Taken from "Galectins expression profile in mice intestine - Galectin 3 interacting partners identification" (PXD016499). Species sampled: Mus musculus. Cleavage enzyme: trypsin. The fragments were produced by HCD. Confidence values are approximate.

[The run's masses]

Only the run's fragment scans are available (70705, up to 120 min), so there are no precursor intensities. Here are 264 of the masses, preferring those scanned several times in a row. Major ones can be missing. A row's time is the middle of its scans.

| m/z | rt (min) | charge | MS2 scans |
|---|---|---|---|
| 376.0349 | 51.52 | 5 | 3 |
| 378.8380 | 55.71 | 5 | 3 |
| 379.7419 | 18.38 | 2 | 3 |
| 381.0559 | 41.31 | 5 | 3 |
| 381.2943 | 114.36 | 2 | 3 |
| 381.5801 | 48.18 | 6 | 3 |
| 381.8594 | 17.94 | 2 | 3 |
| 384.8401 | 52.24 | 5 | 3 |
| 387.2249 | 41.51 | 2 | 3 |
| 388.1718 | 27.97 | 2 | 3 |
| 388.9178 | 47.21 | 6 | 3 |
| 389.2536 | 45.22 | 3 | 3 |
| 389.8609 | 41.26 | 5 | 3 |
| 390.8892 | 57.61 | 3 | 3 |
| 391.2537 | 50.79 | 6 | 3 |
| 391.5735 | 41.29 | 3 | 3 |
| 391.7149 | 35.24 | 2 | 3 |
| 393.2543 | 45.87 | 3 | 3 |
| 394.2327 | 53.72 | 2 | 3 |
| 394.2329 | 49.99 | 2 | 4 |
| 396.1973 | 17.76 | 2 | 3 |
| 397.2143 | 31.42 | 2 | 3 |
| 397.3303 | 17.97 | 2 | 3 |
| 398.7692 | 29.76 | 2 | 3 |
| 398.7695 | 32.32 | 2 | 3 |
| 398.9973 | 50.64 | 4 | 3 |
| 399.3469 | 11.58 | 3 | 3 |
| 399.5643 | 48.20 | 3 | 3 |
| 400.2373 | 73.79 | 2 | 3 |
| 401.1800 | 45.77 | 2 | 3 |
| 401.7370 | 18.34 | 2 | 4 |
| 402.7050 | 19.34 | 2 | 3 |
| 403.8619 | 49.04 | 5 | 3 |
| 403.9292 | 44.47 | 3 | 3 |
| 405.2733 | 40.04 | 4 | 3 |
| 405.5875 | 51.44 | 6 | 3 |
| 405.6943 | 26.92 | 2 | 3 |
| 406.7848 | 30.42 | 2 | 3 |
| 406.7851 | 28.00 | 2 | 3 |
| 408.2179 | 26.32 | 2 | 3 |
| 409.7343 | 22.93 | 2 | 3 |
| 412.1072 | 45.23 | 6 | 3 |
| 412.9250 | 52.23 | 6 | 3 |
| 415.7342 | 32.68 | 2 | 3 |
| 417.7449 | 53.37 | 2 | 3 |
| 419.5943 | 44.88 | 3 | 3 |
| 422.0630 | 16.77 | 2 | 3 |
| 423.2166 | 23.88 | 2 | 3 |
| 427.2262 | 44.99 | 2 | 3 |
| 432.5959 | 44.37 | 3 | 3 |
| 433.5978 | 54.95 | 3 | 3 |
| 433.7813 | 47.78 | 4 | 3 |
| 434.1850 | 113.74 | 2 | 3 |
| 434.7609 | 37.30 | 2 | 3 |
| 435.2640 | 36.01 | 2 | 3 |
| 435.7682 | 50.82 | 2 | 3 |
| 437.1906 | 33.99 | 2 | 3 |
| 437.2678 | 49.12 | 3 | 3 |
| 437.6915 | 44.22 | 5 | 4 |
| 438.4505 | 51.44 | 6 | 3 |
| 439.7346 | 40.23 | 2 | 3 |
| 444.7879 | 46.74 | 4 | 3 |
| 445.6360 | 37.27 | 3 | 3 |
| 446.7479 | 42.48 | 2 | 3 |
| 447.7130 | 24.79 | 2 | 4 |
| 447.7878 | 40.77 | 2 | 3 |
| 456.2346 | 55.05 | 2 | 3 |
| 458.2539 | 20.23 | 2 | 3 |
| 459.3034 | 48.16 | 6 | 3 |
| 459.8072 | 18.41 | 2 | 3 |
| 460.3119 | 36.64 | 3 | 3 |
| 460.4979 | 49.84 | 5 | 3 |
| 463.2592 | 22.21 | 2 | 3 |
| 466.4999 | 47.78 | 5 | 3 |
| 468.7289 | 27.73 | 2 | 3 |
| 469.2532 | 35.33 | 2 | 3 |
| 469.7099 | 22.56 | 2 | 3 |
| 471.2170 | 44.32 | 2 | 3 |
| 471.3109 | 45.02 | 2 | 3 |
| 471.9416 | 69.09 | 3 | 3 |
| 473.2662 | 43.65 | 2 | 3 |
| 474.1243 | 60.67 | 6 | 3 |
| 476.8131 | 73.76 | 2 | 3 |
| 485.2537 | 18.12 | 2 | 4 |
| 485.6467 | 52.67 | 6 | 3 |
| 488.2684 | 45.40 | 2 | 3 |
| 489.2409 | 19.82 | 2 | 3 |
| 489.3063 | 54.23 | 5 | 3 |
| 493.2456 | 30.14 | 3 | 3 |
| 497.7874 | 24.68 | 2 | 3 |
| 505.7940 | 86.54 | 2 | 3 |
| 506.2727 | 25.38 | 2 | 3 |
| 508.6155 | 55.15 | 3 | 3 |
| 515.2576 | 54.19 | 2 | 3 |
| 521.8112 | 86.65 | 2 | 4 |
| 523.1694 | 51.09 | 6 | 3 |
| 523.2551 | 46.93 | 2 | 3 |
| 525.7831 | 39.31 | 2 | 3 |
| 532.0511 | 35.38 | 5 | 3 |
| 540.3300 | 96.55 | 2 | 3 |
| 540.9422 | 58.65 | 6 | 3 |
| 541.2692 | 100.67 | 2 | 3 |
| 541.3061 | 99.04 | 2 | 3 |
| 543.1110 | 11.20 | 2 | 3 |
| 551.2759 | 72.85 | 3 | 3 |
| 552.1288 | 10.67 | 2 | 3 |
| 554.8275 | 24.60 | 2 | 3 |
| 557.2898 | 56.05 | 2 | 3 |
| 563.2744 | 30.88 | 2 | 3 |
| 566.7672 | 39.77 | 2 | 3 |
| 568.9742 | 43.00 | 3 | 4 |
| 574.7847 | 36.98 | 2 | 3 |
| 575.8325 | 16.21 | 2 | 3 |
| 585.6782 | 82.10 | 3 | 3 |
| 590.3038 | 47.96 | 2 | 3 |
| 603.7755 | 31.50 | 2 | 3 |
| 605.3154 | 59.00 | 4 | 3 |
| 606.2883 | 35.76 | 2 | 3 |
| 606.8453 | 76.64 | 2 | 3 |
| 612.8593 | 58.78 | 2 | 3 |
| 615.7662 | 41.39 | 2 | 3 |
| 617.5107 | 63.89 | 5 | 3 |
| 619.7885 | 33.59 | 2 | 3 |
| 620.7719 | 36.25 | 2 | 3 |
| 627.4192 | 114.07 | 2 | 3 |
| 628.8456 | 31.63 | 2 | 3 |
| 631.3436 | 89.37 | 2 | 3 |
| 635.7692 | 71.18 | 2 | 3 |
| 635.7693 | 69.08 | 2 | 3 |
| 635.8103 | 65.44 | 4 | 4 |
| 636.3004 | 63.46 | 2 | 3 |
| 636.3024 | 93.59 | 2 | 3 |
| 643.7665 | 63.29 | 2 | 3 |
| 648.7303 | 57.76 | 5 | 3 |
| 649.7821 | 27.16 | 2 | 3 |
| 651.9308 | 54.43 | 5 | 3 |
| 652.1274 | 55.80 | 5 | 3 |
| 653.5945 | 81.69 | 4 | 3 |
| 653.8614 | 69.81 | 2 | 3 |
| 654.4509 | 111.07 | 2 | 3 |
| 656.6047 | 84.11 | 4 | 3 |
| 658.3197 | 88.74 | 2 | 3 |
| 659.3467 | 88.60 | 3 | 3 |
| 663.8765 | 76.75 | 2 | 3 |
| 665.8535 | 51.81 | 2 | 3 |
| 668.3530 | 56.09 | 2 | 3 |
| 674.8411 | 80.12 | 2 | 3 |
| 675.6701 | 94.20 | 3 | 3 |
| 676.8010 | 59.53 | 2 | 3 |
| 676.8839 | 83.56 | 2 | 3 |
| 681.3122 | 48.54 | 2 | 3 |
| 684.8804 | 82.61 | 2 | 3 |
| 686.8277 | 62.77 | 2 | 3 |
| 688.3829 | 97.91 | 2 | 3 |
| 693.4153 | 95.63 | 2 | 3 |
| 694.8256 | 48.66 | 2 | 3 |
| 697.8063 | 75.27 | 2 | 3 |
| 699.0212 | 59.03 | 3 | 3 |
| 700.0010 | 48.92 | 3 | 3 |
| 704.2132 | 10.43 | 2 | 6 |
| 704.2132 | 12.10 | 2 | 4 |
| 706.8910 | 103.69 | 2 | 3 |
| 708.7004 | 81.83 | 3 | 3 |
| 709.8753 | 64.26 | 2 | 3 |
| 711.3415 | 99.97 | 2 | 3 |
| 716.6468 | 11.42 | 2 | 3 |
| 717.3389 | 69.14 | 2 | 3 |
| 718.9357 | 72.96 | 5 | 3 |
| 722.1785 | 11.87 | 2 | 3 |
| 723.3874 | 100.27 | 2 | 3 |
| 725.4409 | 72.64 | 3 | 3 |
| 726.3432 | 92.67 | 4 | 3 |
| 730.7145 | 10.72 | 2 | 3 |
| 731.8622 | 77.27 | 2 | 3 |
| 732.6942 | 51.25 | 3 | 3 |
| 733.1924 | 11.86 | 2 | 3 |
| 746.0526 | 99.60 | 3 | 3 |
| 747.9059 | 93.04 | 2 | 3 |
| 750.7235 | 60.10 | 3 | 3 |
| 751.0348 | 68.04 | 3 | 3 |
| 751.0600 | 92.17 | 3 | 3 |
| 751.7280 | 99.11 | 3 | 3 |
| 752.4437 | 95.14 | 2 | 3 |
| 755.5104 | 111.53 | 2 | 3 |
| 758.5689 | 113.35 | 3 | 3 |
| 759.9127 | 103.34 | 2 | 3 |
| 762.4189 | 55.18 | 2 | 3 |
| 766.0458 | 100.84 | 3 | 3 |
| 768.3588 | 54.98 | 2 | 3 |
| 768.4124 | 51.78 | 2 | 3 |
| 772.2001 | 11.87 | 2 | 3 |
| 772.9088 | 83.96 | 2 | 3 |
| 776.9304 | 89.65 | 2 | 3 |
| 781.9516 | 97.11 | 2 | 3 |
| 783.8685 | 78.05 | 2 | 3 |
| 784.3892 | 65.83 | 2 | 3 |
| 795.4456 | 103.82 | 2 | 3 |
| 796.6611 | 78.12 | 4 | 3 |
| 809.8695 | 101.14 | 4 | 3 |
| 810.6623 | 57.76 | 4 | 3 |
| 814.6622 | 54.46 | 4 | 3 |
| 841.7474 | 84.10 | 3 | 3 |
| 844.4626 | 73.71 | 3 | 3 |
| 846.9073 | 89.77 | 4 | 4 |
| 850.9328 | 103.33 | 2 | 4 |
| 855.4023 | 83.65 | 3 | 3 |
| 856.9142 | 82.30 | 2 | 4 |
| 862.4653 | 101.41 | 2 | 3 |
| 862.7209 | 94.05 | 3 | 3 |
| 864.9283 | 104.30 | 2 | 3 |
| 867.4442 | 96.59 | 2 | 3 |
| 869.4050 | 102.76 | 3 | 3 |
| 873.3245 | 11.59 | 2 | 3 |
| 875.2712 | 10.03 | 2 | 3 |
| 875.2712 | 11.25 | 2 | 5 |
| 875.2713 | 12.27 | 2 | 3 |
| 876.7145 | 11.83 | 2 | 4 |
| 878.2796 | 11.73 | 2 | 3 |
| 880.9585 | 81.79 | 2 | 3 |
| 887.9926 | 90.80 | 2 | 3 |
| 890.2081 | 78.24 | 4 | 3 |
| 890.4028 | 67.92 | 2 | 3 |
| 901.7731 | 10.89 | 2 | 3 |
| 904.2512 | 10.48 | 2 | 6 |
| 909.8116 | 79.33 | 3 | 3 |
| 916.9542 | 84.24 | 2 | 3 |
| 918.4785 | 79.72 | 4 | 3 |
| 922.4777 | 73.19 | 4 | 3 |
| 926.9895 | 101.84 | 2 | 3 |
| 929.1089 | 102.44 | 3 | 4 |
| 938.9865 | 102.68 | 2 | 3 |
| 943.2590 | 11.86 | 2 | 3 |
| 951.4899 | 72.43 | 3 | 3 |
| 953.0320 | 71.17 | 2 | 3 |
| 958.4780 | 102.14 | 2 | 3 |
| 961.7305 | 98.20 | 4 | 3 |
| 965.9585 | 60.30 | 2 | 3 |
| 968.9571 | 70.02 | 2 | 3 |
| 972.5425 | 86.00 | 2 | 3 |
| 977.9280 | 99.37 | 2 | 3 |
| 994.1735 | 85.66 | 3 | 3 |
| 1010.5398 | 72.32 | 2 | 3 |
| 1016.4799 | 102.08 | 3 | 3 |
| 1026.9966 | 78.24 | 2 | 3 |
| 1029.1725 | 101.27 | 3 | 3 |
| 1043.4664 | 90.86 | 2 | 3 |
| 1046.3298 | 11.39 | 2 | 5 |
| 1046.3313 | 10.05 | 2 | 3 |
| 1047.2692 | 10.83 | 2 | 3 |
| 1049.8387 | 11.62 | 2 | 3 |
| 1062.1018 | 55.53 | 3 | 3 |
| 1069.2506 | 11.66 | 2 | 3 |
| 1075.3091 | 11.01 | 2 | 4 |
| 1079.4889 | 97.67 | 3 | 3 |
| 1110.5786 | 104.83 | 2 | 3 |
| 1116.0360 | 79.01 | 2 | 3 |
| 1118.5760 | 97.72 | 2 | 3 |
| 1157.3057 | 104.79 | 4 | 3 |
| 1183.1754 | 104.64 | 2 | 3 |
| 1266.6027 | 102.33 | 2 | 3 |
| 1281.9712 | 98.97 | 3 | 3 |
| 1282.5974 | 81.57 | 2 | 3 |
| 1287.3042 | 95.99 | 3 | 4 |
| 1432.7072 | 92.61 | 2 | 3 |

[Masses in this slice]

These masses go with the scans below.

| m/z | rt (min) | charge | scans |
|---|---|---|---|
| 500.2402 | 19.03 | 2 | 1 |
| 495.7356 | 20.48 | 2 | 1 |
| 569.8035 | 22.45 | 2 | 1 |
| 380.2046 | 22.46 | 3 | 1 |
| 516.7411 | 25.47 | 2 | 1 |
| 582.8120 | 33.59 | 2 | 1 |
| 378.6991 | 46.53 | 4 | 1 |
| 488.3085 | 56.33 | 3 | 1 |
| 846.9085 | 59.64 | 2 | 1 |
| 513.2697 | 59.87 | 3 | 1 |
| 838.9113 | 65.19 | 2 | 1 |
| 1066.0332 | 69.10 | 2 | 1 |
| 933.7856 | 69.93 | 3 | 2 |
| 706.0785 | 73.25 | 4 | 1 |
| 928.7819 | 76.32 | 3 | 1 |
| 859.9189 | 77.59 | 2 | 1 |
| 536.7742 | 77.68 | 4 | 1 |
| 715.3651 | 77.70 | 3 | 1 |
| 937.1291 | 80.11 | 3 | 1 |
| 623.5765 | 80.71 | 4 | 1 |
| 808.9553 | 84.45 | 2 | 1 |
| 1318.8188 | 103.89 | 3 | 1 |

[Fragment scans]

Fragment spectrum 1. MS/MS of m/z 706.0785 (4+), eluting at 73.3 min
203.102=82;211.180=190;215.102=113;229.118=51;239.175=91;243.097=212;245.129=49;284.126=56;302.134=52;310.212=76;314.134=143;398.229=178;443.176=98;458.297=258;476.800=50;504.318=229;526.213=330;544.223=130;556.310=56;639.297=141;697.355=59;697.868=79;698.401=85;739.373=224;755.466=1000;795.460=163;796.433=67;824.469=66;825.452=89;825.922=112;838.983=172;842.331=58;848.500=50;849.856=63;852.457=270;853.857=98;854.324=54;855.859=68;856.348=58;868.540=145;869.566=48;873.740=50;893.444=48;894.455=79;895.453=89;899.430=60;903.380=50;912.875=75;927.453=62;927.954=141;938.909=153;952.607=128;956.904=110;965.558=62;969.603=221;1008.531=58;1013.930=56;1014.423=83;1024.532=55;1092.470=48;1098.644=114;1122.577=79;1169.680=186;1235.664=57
Proposed sequence: TTPTGWTLDQC[Carbamidomethyl]IQTGVDNPGHPFIK plus a calcium ion in place of two protons (+37.947 Da), site not determined 40%
Fragment annotation:
- b2, 203.102
- y7++, 398.229
- y4, 504.318
- y6, 698.401
- y7, 795.460
- y23+++, 873.740
- y9, 1024.532

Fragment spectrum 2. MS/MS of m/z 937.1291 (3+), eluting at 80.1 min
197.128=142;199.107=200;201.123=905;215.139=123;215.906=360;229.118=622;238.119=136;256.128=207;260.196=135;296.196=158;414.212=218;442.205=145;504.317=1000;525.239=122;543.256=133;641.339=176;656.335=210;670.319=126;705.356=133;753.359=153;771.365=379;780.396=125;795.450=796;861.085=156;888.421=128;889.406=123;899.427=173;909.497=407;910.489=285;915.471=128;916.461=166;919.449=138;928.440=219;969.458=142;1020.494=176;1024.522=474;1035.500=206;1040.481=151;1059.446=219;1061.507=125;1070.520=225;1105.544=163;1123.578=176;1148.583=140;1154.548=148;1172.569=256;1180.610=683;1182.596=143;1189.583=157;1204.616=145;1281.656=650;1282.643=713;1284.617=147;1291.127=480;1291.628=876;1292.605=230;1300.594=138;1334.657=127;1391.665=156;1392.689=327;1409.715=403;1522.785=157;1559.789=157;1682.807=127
Proposed sequence: [Delta:H(2)C(2)]-TTPTGWTLDQC[Carbamidomethyl]IQTGVDNPGHPFIK 85%
Fragment annotation:
- int(TL-H2O), 197.128
- int(TP), 199.107
- a2, 201.123
- int(TL), 215.139
- b2, 229.118
- int(PTG-H2O), 238.119
- int(PTG), 256.128
- y2, 260.196
- int(PTGW), 442.205
- y4, 504.317
- int(PTGWT), 543.256
- y12++, 641.339
- int(PTGWTL), 656.335
- b6, 670.319
- y13++, 705.356
- b7-H2O, 753.359
- b7, 771.365
- y7, 795.450
- y23+++, 861.085
- y8, 909.497
- y9, 1024.522
- y19++, 1070.520
- y10, 1123.578
- y11, 1180.610
- y12, 1281.656
- y23++, 1291.127
- y23++ 13C, 1291.628
- y13-NH3, 1392.689
- y13, 1409.715
- y14, 1522.785

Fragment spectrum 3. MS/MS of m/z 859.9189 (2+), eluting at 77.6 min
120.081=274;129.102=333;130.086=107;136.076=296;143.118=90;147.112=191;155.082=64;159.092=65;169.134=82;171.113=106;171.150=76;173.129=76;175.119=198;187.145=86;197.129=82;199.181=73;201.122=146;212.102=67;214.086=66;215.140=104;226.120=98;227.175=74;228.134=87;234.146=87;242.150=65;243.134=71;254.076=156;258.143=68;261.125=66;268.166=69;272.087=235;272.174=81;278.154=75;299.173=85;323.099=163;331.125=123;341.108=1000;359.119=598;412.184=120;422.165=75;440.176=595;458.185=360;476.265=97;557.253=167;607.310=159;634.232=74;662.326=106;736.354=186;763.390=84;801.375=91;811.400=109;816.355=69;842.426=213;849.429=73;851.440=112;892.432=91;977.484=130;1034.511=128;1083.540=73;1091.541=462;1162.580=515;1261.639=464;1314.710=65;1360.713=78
Proposed sequence: [Acetyl]-NDSVVAGGGAIEMELSK 90%
Fragment annotation:
- y1-H2O, 129.102
- y1-NH3, 130.086
- int(VA-CO), 143.118
- y1, 147.112
- int(VA), 171.113
- int(LS-CO), 173.129
- int(LS), 201.122
- int(IE-CO), 215.140
- int(VAG), 228.134
- y2, 234.146
- int(GAI), 242.150
- int(IE), 243.134
- b2-H2O, 254.076
- b2, 272.087
- int(GGAI), 299.173
- a3, 331.125
- b3-H2O, 341.108
- b3, 359.119
- b4-H2O, 440.176
- b4, 458.185
- y4, 476.265
- b5, 557.253
- y5, 607.310
- y6, 736.354
- y7, 849.429
- y9, 977.484
- y10, 1034.511
- y11, 1091.541
- y12, 1162.580
- y13, 1261.639
- y14, 1360.713

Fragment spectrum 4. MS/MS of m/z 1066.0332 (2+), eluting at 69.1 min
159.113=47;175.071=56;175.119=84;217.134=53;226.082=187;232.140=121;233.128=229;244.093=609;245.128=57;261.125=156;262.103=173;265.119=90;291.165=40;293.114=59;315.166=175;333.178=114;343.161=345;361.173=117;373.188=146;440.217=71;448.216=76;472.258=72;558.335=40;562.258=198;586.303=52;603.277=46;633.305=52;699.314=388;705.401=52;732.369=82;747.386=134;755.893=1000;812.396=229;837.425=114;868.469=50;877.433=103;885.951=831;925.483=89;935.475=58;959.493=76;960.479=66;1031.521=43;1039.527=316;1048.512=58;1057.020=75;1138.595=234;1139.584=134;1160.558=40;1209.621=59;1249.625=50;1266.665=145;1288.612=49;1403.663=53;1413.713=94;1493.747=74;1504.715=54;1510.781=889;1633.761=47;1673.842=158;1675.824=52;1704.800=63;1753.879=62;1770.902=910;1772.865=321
Proposed sequence: SSSVPYPFQVNLLHNSEGR 99%
Fragment annotation:
- b2, 175.071
- y1, 175.119
- int(PF-CO), 217.134
- y2, 232.140
- int(PY-CO), 233.128
- b3-H2O, 244.093
- int(PF), 245.128
- int(PY), 261.125
- b3, 262.103
- a4, 333.178
- b4-H2O, 343.161
- b4, 361.173
- int(PFQ), 373.188
- b5-H2O, 440.217
- y4, 448.216
- int(PFQV), 472.258
- y5, 562.258
- b6-H2O, 603.277
- int(PYPFQ), 633.305
- y6, 699.314
- int(PYPFQV), 732.369
- y13-NH3++, 747.386
- y13++, 755.893
- y7, 812.396
- y14++, 837.425
- b16-NH3++, 877.433
- b16++, 885.951
- y8, 925.483
- y16++, 935.475
- y9, 1039.527
- precursor-H2O++, 1057.020
- y10, 1138.595
- y11-NH3, 1249.625
- y11, 1266.665
- y12, 1413.713
- y13-NH3, 1493.747
- y13, 1510.781
- y14, 1673.842
- b16-NH3, 1753.879
- b16, 1770.902

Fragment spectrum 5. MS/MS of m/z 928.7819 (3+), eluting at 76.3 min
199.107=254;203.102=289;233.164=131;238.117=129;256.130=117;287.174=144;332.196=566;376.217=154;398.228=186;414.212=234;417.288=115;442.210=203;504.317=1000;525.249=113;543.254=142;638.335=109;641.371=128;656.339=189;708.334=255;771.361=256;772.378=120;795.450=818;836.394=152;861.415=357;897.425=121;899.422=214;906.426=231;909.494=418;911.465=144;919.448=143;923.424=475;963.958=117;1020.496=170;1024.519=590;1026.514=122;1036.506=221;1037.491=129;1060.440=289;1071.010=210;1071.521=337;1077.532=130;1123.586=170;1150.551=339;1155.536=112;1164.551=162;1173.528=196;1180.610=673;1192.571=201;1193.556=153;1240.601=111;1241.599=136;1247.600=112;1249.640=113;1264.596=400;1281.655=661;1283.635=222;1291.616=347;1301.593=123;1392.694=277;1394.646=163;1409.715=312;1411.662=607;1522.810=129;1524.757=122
Relative to scan 2, this peptide measures about 25.04 Da lighter. The peaks in common include that scan's y7, y8, y9, y10, y11, y12, y13 and y14.
Proposed sequence: TTPTGWTLDQ[Deamidated]C[Carbamidomethyl]IQTGVDNPGHPFIK 95%
Fragment annotation:
- int(TP), 199.107
- b2, 203.102
- int(PTG-H2O), 238.117
- int(PTG), 256.130
- y7++, 398.228
- int(PTGW), 442.210
- y4, 504.317
- int(PTGWT), 543.254
- y5, 641.371
- int(PTGWTL), 656.339
- y7, 795.450
- y23+++, 861.415
- y16-H2O++, 897.425
- y8, 909.494
- y17++, 963.958
- y18++, 1020.496
- y9, 1024.519
- y19++, 1071.010
- y10, 1123.586
- y20-NH3++, 1155.536
- y11, 1180.610
- y21++, 1192.571
- y12, 1281.655
- y23++, 1291.616
- y13-NH3, 1392.694
- y13, 1409.715
- y14, 1522.810

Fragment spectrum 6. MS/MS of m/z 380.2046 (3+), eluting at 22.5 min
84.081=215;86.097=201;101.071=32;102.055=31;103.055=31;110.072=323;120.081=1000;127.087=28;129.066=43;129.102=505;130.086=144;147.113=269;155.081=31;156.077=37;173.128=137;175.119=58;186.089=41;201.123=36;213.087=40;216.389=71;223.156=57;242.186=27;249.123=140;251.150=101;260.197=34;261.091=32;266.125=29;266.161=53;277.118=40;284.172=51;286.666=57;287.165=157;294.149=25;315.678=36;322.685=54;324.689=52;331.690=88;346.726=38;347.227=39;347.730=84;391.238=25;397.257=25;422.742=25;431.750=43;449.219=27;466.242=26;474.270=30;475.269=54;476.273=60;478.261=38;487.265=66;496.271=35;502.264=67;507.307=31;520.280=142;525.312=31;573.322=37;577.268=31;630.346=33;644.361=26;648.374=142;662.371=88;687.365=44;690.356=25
Proposed sequence: FETVHQIHK 99%
Fragment annotation:
- immonium K-NH3, 84.081
- immonium L/I, 86.097
- immonium Q, 101.071
- immonium E, 102.055
- immonium H, 110.072
- immonium F, 120.081
- y1-H2O, 129.102
- y1-NH3, 130.086
- y1, 147.113
- int(TV-CO), 173.128
- int(TV), 201.123
- int(IH-CO), 223.156
- a2, 249.123
- int(IH), 251.150
- int(HQ), 266.125
- y2-H2O, 266.161
- b2, 277.118
- y2, 284.172
- y5++, 331.690
- y3, 397.257
- y7-H2O++, 422.742
- y7++, 431.750
- int(TVHQ), 466.242
- y8-H2O++, 487.265
- y8++, 496.271
- y4-H2O, 507.307
- y4, 525.312
- y5, 662.371

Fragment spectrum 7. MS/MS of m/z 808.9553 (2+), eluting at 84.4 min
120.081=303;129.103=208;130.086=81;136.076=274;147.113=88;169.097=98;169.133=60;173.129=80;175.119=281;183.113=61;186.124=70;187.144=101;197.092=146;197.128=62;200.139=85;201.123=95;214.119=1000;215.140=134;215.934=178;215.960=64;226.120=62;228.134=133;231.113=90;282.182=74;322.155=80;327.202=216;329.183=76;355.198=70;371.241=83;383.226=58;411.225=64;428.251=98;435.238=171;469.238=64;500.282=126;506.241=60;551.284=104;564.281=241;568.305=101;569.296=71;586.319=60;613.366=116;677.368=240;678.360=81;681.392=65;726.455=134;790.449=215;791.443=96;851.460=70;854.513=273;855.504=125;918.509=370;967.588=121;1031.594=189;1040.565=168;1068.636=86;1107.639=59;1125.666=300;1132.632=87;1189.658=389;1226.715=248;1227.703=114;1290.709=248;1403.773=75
Proposed sequence: VNLTGTIQLLEIM[Oxidation]R 99%
Fragment annotation:
- y1, 175.119
- a2, 186.124
- int(LT-CO), 187.144
- b2-NH3, 197.092
- int(LT-H2O), 197.128
- int(NL-CO), 200.139
- b2, 214.119
- int(LT), 215.140
- int(NL), 228.134
- y2, 322.155
- b3, 327.202
- int(NLT), 329.183
- y3-CH4SO, 371.241
- b4-NH3, 411.225
- b4, 428.251
- y3, 435.238
- y4-CH4SO, 500.282
- y4, 564.281
- b6-H2O, 568.305
- b6-NH3, 569.296
- b6, 586.319
- y5-CH4SO, 613.366
- y5, 677.368
- b7-H2O, 681.392
- y6-CH4SO, 726.455
- y6, 790.449
- y7-CH4SO, 854.513
- y7, 918.509
- y8-CH4SO, 967.588
- y8, 1031.594
- y9-CH4SO, 1068.636
- y10-CH4SO, 1125.666
- y9, 1132.632
- y10, 1189.658
- y11-CH4SO, 1226.715
- y11, 1290.709

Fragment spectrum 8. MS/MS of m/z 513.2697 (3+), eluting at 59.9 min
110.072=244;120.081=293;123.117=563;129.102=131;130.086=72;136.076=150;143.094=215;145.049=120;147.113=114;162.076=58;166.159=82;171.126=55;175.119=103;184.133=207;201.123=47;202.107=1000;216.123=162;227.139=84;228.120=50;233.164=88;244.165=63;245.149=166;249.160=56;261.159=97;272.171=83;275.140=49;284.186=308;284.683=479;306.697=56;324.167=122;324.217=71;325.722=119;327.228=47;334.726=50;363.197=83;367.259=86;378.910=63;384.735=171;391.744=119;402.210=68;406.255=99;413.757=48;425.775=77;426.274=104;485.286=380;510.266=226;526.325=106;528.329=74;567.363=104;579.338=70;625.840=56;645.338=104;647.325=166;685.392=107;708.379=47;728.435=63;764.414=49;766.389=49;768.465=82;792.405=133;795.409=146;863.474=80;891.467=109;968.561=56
Proposed sequence: [Delta:H(2)C(2)]-IRDYAFVHFTSR 25%
Fragment annotation:
- immonium H, 110.072
- immonium F, 120.081
- immonium Y, 136.076
- y1, 175.119
- y5++, 324.167
- y3, 363.197
- y4, 510.266
- b5, 645.338
- y5, 647.325
- b6, 792.405
- a7, 863.474
- b7, 891.467

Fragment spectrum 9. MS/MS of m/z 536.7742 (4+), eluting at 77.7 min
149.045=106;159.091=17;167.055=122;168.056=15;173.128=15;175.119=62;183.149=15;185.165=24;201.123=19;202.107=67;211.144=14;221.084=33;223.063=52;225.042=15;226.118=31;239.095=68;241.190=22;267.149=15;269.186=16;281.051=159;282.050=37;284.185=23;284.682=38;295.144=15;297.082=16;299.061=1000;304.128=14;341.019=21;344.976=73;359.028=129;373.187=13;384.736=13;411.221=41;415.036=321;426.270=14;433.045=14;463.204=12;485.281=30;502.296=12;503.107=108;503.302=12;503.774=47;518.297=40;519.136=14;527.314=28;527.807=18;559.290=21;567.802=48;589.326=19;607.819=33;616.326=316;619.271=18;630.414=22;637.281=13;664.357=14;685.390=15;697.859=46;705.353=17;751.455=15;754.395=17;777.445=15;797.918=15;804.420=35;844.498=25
Proposed sequence: LSDSFSLYPQFMFHLRR 99%
Fragment annotation:
- a2, 173.128
- y1, 175.119
- b2, 201.123
- y9+++, 411.221
- y7++, 503.774
- y8-NH3++, 559.290
- y8++, 567.802
- y9-NH3++, 607.819
- y9++, 616.326
- b6-H2O, 619.271
- b6, 637.281
- y10++, 697.859
- y11++, 754.395
- y12++, 797.918

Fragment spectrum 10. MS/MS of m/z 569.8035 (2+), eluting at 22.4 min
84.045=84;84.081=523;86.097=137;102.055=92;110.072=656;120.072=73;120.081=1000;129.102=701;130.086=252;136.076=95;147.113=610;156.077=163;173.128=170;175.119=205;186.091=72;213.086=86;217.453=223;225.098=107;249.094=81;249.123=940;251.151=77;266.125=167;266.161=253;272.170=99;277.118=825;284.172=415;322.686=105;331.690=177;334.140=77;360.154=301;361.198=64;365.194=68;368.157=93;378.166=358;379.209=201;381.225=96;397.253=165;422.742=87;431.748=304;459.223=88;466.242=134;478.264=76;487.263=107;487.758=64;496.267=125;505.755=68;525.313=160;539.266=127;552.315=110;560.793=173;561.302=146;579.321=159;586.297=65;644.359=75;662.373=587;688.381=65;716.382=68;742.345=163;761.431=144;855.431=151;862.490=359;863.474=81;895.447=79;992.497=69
Same neutral mass as scan 6, in a different charge state and at about the same time. The peaks in common include scan 6's y1, y2, y3, y4, y5, y5++, y7++ and y8++.
Proposed sequence: FETVHQIHK 99%
Fragment annotation:
- immonium E-H2O, 84.045
- immonium K-NH3, 84.081
- immonium L/I, 86.097
- immonium E, 102.055
- immonium H, 110.072
- immonium F, 120.081
- y1-H2O, 129.102
- y1-NH3, 130.086
- y1, 147.113
- a2, 249.123
- int(IH), 251.151
- int(HQ), 266.125
- y2-H2O, 266.161
- b2, 277.118
- y2, 284.172
- y5++, 331.690
- b3-H2O, 360.154
- int(VHQ), 365.194
- b3, 378.166
- int(HQI), 379.209
- y6++, 381.225
- y3, 397.253
- y7-H2O++, 422.742
- y7++, 431.748
- b4-H2O, 459.223
- int(TVHQ), 466.242
- y8-H2O++, 487.263
- y8-NH3++, 487.758
- y8++, 496.267
- y4, 525.313
- precursor-H2O++, 560.793
- y5, 662.373
- b6, 742.345
- b7, 855.431
- y7, 862.490
- b8, 992.497

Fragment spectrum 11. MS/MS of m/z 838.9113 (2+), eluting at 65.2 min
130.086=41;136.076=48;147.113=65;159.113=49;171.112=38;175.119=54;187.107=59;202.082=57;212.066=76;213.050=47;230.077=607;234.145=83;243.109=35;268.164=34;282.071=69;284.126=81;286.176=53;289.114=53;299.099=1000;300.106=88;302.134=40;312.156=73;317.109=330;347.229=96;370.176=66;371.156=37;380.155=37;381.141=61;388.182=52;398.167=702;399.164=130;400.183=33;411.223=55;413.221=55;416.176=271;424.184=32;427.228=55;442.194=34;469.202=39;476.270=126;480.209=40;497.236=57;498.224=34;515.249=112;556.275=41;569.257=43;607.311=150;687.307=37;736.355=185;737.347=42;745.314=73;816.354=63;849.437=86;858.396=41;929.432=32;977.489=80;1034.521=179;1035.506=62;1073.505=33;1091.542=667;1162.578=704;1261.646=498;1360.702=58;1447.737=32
Against scan 3, the neutral mass is about 42.02 Da lighter. Shared peaks include scan 3's y6, y7, y9, y10, y11, y12, y13 and y14. Moved by the same mass: scan 3's b2 to 230.077, b3 to 317.109, b4 to 416.176, b5 to 515.249.
Proposed sequence: NDSVVAGGGAIEMELSK 99%
Fragment annotation:
- y1-NH3, 130.086
- y1, 147.113
- int(SV-CO), 159.113
- int(VA), 171.112
- int(SV), 187.107
- a2, 202.082
- b2-H2O, 212.066
- b2-NH3, 213.050
- b2, 230.077
- y2, 234.145
- int(AGGG), 243.109
- int(SVV-H2O), 268.164
- int(DSV-H2O), 284.126
- int(SVV), 286.176
- a3, 289.114
- b3-H2O, 299.099
- int(DSV), 302.134
- b3, 317.109
- y3, 347.229
- a4, 388.182
- b4-H2O, 398.167
- b4, 416.176
- y4, 476.270
- b5-H2O, 497.236
- b5-NH3, 498.224
- b5, 515.249
- b6-NH3, 569.257
- y5, 607.311
- y6, 736.355
- y7, 849.437
- y9, 977.489
- y10, 1034.521
- y11, 1091.542
- y12, 1162.578
- y13, 1261.646
- y14, 1360.702
- y15, 1447.737

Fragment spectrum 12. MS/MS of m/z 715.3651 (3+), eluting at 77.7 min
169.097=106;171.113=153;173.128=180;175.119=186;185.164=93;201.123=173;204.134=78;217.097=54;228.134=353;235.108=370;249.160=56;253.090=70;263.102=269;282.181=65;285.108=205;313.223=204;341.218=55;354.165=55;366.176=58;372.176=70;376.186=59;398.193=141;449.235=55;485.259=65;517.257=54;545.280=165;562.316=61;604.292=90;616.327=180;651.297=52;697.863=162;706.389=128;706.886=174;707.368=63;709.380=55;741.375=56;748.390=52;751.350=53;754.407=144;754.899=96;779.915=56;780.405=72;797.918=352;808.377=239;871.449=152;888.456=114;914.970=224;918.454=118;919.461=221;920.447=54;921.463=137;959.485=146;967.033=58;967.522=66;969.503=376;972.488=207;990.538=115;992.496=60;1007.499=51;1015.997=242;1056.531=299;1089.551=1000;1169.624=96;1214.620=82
Same neutral mass as scan 9, in a different charge state and at about the same time. The peaks in common include scan 9's b2, y1, y9++, y10++, y11++ and y12++.
Proposed sequence: LSDSFSLYPQFMFHLRR 99%
Fragment annotation:
- a2, 173.128
- y1, 175.119
- b2, 201.123
- y9++, 616.327
- int(PQFMF), 651.297
- y10++, 697.863
- y11++, 754.407
- y12++, 797.918
- y13++, 871.449
- y14++, 914.970
- y15++, 972.488
- y16-NH3++, 1007.499
- y16++, 1015.997
- y9-NH3, 1214.620

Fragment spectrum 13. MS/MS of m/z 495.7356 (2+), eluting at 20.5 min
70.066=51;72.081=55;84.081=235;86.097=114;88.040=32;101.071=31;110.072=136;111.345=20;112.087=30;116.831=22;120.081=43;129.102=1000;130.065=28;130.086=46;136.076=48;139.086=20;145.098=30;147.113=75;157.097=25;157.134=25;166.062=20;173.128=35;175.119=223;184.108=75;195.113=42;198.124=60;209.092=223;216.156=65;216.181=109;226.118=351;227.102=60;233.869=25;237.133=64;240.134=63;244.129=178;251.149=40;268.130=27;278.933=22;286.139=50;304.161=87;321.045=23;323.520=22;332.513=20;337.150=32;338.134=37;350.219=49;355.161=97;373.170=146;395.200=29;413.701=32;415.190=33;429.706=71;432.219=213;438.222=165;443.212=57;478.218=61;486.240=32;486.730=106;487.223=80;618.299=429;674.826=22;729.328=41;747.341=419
Proposed sequence: DKEWQER 99%
Fragment annotation:
- immonium K-NH3, 84.081
- a1, 88.040
- immonium Q, 101.071
- immonium R-NH3, 112.087
- y1, 175.119
- b2-H2O, 226.118
- b2-NH3, 227.102
- b2, 244.129
- y2, 304.161
- b3-H2O, 355.161
- b3, 373.170
- y3-NH3, 415.190
- y6-NH3++, 429.706
- y3, 432.219
- y6++, 438.222
- precursor-H2O++, 486.730
- precursor-NH3++, 487.223
- y4, 618.299
- y5-H2O, 729.328
- y5, 747.341

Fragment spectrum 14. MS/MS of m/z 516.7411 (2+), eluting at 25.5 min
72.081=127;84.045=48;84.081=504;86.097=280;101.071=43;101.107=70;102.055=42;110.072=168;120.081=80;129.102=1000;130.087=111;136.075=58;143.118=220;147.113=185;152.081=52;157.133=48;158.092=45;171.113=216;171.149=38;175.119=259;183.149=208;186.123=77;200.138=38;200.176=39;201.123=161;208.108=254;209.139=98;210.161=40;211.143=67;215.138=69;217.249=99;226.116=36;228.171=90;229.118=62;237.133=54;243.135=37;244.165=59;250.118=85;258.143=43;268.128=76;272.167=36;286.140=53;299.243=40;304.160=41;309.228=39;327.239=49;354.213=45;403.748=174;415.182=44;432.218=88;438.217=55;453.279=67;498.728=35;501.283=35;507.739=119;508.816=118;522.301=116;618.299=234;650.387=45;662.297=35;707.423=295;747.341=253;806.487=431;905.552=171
Relative to scan 13, this peptide measures about 42.01 Da heavier. Shared peaks include scan 13's y1, y2, y3, y4, y5 and y6++. Shifted by that mass: scan 13's b2 to 286.140, b3 to 415.182.
Proposed sequence: [Acetyl]-DKEWQER 85%
Fragment annotation:
- immonium E-H2O, 84.045
- immonium K-NH3, 84.081
- immonium Q, 101.071
- immonium K, 101.107
- immonium E, 102.055
- y1-NH3, 158.092
- y1, 175.119
- a2, 258.143
- b2-H2O, 268.128
- b2, 286.140
- y2, 304.160
- b3, 415.182
- y3, 432.218
- y6++, 438.217
- precursor-H2O++, 507.739
- y4, 618.299
- y5, 747.341

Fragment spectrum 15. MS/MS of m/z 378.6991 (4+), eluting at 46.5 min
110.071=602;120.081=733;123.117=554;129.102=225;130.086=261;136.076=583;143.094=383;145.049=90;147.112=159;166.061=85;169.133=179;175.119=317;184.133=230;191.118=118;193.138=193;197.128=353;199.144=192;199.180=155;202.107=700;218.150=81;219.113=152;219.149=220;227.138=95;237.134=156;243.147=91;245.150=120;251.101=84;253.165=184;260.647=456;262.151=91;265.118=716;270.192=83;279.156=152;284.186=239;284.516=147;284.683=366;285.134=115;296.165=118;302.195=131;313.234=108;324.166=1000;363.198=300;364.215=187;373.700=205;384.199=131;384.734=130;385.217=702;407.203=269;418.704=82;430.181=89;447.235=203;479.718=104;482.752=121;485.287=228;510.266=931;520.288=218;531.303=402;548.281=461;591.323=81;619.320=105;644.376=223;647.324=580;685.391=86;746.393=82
Proposed sequence: IRDYAFVHFTSR 99%
Fragment annotation:
- immonium H, 110.071
- immonium F, 120.081
- immonium Y, 136.076
- y1, 175.119
- int(AF-CO), 191.118
- int(AF), 219.113
- int(VH), 237.134
- b2-NH3, 253.165
- y2, 262.151
- b2, 270.192
- int(HF), 285.134
- y5++, 324.166
- y3, 363.198
- y6++, 373.700
- int(FVH), 384.199
- b3, 385.217
- y7++, 447.235
- y8++, 482.752
- y4, 510.266
- a4, 520.288
- b4, 548.281
- a5, 591.323
- b5, 619.320
- y5, 647.324
- y6, 746.393

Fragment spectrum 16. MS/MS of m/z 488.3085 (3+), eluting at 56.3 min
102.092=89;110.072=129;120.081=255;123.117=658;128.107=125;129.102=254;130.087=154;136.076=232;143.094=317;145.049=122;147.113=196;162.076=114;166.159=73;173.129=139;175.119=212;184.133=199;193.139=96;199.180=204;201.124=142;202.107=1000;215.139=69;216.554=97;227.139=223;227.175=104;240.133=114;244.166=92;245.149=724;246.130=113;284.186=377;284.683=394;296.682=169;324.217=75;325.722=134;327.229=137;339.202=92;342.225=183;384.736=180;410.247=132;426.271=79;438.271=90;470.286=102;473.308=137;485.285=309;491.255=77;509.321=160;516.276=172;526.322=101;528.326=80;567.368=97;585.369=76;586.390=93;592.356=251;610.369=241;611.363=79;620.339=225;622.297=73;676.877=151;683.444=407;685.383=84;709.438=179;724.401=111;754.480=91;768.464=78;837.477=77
Proposed sequence: RGPVVTVAPLGAVVK 99%
Fragment annotation:
- y1-H2O, 129.102
- y1-NH3, 130.087
- y1, 147.113
- y3++, 173.129
- b6-H2O++, 296.682
- int(APLG), 339.202
- y7++, 342.225
- b4, 410.247
- int(PLGAV), 438.271
- y5, 473.308
- b5, 509.321
- y6, 586.390
- b6-H2O, 592.356
- b6, 610.369
- y7, 683.444
- b7, 709.438
- y8, 754.480

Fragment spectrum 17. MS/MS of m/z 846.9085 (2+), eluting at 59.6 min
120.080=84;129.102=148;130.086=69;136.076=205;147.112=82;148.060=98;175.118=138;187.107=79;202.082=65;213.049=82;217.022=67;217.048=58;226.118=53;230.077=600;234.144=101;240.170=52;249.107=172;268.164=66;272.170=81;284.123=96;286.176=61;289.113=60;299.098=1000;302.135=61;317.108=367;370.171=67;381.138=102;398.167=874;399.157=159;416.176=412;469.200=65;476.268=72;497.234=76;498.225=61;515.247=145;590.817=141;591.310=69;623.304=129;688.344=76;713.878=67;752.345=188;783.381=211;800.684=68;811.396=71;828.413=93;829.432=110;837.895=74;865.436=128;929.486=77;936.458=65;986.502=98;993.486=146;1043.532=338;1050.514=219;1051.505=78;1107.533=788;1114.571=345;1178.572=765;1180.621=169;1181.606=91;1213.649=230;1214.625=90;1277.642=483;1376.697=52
Relative to scan 11, this peptide measures about 15.99 Da heavier. Shared peaks include scan 11's b2, b3, b4, b5, y1, y2 and y4. Shifted by that mass: that scan's y5 to 623.304, y6 to 752.345, y7 to 865.436, y9 to 993.486, y10 to 1050.514.
Proposed sequence: NDSVVAGGGAIEM[Oxidation]ELSK 99%
Fragment annotation:
- y1-H2O, 129.102
- y1-NH3, 130.086
- y1, 147.112
- int(SV), 187.107
- a2, 202.082
- b2-NH3, 213.049
- b2, 230.077
- y2, 234.144
- int(SVV-H2O), 268.164
- int(DSV-H2O), 284.123
- int(SVV), 286.176
- a3, 289.113
- b3-H2O, 299.098
- int(DSV), 302.135
- b3, 317.108
- b4-H2O, 398.167
- b4-NH3, 399.157
- b4, 416.176
- y4, 476.268
- b5-H2O, 497.234
- b5-NH3, 498.225
- b5, 515.247
- y5, 623.304
- y6-CH4SO, 688.344
- y6, 752.345
- precursor-H2O++, 837.895
- y7, 865.436
- y9-CH4SO, 929.486
- y8, 936.458
- y9, 993.486
- y11-CH4SO, 1043.532
- y10, 1050.514
- y11, 1107.533
- y12-CH4SO, 1114.571
- y12, 1178.572
- y13, 1277.642
- y14, 1376.697

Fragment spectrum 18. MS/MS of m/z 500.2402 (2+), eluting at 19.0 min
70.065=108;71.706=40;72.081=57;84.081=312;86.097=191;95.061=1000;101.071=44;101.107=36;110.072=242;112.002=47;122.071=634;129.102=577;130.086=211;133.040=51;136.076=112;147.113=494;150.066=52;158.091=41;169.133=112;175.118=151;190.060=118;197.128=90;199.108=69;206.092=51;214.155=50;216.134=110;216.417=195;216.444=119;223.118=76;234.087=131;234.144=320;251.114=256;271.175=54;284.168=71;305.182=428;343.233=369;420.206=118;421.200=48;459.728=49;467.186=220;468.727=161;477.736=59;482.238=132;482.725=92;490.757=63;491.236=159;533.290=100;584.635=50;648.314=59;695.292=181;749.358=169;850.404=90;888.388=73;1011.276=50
Proposed sequence: H[Oxidation]PTDLDASK 60%; HP[Oxidation]TDLDASK 15%
Fragment annotation (top candidate):
- immonium P, 70.065
- immonium K-NH3, 84.081
- immonium L/I, 86.097
- immonium K, 101.107
- immonium H, 110.072
- y1-H2O, 129.102
- y1-NH3, 130.086
- y1, 147.113
- y2-H2O, 216.134
- a2, 223.118
- y2, 234.144
- b2, 251.114
- y3, 305.182
- y4, 420.206
- b4, 467.186
- precursor-H2O++, 491.236
- y5, 533.290
- y6, 648.314
- b6, 695.292
- y7, 749.358

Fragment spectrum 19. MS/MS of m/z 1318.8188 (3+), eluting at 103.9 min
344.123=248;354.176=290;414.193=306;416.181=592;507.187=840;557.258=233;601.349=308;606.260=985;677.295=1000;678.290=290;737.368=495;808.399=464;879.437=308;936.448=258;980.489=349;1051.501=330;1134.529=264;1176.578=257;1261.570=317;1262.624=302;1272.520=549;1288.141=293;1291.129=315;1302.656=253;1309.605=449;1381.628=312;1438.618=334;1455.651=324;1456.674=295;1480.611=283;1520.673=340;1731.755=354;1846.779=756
Proposed sequence: no confident match

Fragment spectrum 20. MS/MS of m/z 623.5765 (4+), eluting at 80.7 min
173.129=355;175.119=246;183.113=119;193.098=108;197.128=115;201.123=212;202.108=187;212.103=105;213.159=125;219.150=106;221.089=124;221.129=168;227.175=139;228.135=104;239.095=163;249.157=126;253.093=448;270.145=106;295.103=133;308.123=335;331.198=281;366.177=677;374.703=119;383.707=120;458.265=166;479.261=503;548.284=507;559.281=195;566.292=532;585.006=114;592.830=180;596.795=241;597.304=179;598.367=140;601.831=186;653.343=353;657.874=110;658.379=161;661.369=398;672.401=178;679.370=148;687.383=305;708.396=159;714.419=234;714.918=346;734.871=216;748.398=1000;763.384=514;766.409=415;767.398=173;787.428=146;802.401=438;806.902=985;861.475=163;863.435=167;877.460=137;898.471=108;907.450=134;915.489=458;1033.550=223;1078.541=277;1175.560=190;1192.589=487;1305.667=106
Proposed sequence: DHLLSISLSGYINYLDKNNPSK 99%
Fragment annotation:
- int(LS-CO), 173.129
- int(LS-H2O), 183.113
- int(LS), 201.123
- int(NP), 212.103
- int(LL), 227.175
- int(IN), 228.135
- b2, 253.093
- int(SGY), 308.123
- y3, 331.198
- b3, 366.177
- b7-H2O++, 374.703
- b7++, 383.707
- b4, 479.261
- b5-H2O, 548.284
- y5, 559.281
- b5, 566.292
- y10++, 596.795
- y11++, 653.343
- b6-H2O, 661.369
- b6, 679.370
- y6, 687.383
- y12++, 734.871
- b7-H2O, 748.398
- y13++, 763.384
- b7, 766.409
- y7, 802.401
- y14++, 806.902
- b8-H2O, 861.475
- y15++, 863.435
- y8-NH3, 898.471
- y8, 915.489
- y9, 1078.541
- y10-NH3, 1175.560
- y10, 1192.589
- y11, 1305.667

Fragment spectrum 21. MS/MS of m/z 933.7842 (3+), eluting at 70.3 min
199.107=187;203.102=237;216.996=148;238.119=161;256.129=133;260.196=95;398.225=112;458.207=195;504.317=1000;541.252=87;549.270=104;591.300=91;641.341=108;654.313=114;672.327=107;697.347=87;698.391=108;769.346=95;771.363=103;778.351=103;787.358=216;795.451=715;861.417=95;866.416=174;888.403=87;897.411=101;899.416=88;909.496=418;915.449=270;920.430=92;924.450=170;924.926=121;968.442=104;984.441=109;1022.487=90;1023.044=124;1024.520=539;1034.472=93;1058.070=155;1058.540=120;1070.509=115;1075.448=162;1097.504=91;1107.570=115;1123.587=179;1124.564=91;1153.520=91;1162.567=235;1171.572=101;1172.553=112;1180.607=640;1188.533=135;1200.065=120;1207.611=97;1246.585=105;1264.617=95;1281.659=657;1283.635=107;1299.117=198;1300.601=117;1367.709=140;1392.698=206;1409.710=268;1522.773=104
Compared with scan 2, this peptide measures about 10.03 Da lighter. The peaks in common include that scan's y9, y10, y11, y12, y12++, y13, y14 and y19++.
Proposed sequence: TTPTGW[Oxidation]TLDQC[Carbamidomethyl]IQTGVDNPGHPFIK 85%
Fragment annotation:
- int(TP), 199.107
- b2, 203.102
- int(PTG-H2O), 238.119
- int(PTG), 256.129
- y2, 260.196
- y7++, 398.225
- y4, 504.317
- y12++, 641.341
- y6, 698.391
- y7, 795.451
- y23+++, 866.416
- y8, 909.496
- y9, 1024.520
- y19++, 1070.509
- y10, 1123.587
- y20-H2O++, 1162.567
- y20++, 1171.572
- y11, 1180.607
- b22-NH3++, 1188.533
- y21++, 1200.065
- y12-NH3, 1264.617
- y12, 1281.659
- y23++, 1299.117
- y13-NH3, 1392.698
- y13, 1409.710
- y14, 1522.773

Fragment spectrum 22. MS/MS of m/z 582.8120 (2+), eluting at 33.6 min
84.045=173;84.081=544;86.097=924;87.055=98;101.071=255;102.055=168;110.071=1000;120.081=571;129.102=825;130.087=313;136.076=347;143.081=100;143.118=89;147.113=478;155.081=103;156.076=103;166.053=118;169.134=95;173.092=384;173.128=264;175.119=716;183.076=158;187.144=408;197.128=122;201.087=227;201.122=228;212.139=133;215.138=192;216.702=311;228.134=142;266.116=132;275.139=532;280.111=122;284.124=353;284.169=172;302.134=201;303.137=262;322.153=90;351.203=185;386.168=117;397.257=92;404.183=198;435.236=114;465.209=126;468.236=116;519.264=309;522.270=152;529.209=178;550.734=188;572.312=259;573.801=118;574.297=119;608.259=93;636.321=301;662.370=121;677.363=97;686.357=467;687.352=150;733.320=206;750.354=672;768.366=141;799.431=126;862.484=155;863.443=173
Against scan 10, the neutral mass is about 26.02 Da heavier. The peaks in common include scan 10's y1, y2, y3, y5 and y7. Shifted by that mass: scan 10's b2 to 303.137, b3 to 404.183, b6 to 768.366.
Proposed sequence: [Delta:H(2)C(2)]-FETVHQIHK 85%
Fragment annotation:
- immonium E-H2O, 84.045
- immonium K-NH3, 84.081
- immonium L/I, 86.097
- immonium Q, 101.071
- immonium E, 102.055
- immonium H, 110.071
- immonium F, 120.081
- y1-H2O, 129.102
- y1-NH3, 130.087
- y1, 147.113
- a2, 275.139
- y2, 284.169
- b2, 303.137
- b3-H2O, 386.168
- y3, 397.257
- b3, 404.183
- precursor-H2O++, 573.801
- precursor-NH3++, 574.297
- y5, 662.370
- b6-H2O, 750.354
- b6, 768.366
- y7, 862.484
- b7-H2O, 863.443

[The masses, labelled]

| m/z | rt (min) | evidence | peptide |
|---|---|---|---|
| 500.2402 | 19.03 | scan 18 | H[Oxidation]PTDLDASK (uncertain) |
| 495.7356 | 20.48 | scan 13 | DKEWQER |
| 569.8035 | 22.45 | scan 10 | FETVHQIHK |
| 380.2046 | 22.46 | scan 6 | FETVHQIHK |
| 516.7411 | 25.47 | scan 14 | [Acetyl]-DKEWQER |
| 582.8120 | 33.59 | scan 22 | [Delta:H(2)C(2)]-FETVHQIHK |
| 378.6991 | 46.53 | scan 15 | IRDYAFVHFTSR |
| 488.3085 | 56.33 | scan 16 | RGPVVTVAPLGAVVK |
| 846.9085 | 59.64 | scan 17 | NDSVVAGGGAIEM[Oxidation]ELSK |
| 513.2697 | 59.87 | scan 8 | [Delta:H(2)C(2)]-IRDYAFVHFTSR (only a guess) |
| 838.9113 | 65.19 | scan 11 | NDSVVAGGGAIEMELSK |
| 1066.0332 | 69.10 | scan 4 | SSSVPYPFQVNLLHNSEGR |
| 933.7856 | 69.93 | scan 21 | TTPTGW[Oxidation]TLDQC[Carbamidomethyl]IQTGVDNPGHPFIK |
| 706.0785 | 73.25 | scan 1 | TTPTGWTLDQC[Carbamidomethyl]IQTGVDNPGHPFIK with a calcium ion in place of two protons (+37.947 Da); the site is not settled (only a guess) |
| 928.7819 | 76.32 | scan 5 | TTPTGWTLDQ[Deamidated]C[Carbamidomethyl]IQTGVDNPGHPFIK |
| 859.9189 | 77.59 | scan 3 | [Acetyl]-NDSVVAGGGAIEMELSK |
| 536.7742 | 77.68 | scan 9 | LSDSFSLYPQFMFHLRR |
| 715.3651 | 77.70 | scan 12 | LSDSFSLYPQFMFHLRR |
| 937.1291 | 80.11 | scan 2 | [Delta:H(2)C(2)]-TTPTGWTLDQC[Carbamidomethyl]IQTGVDNPGHPFIK |
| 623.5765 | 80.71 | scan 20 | DHLLSISLSGYINYLDKNNPSK |
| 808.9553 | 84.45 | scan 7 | VNLTGTIQLLEIM[Oxidation]R |
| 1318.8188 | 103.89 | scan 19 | unassigned |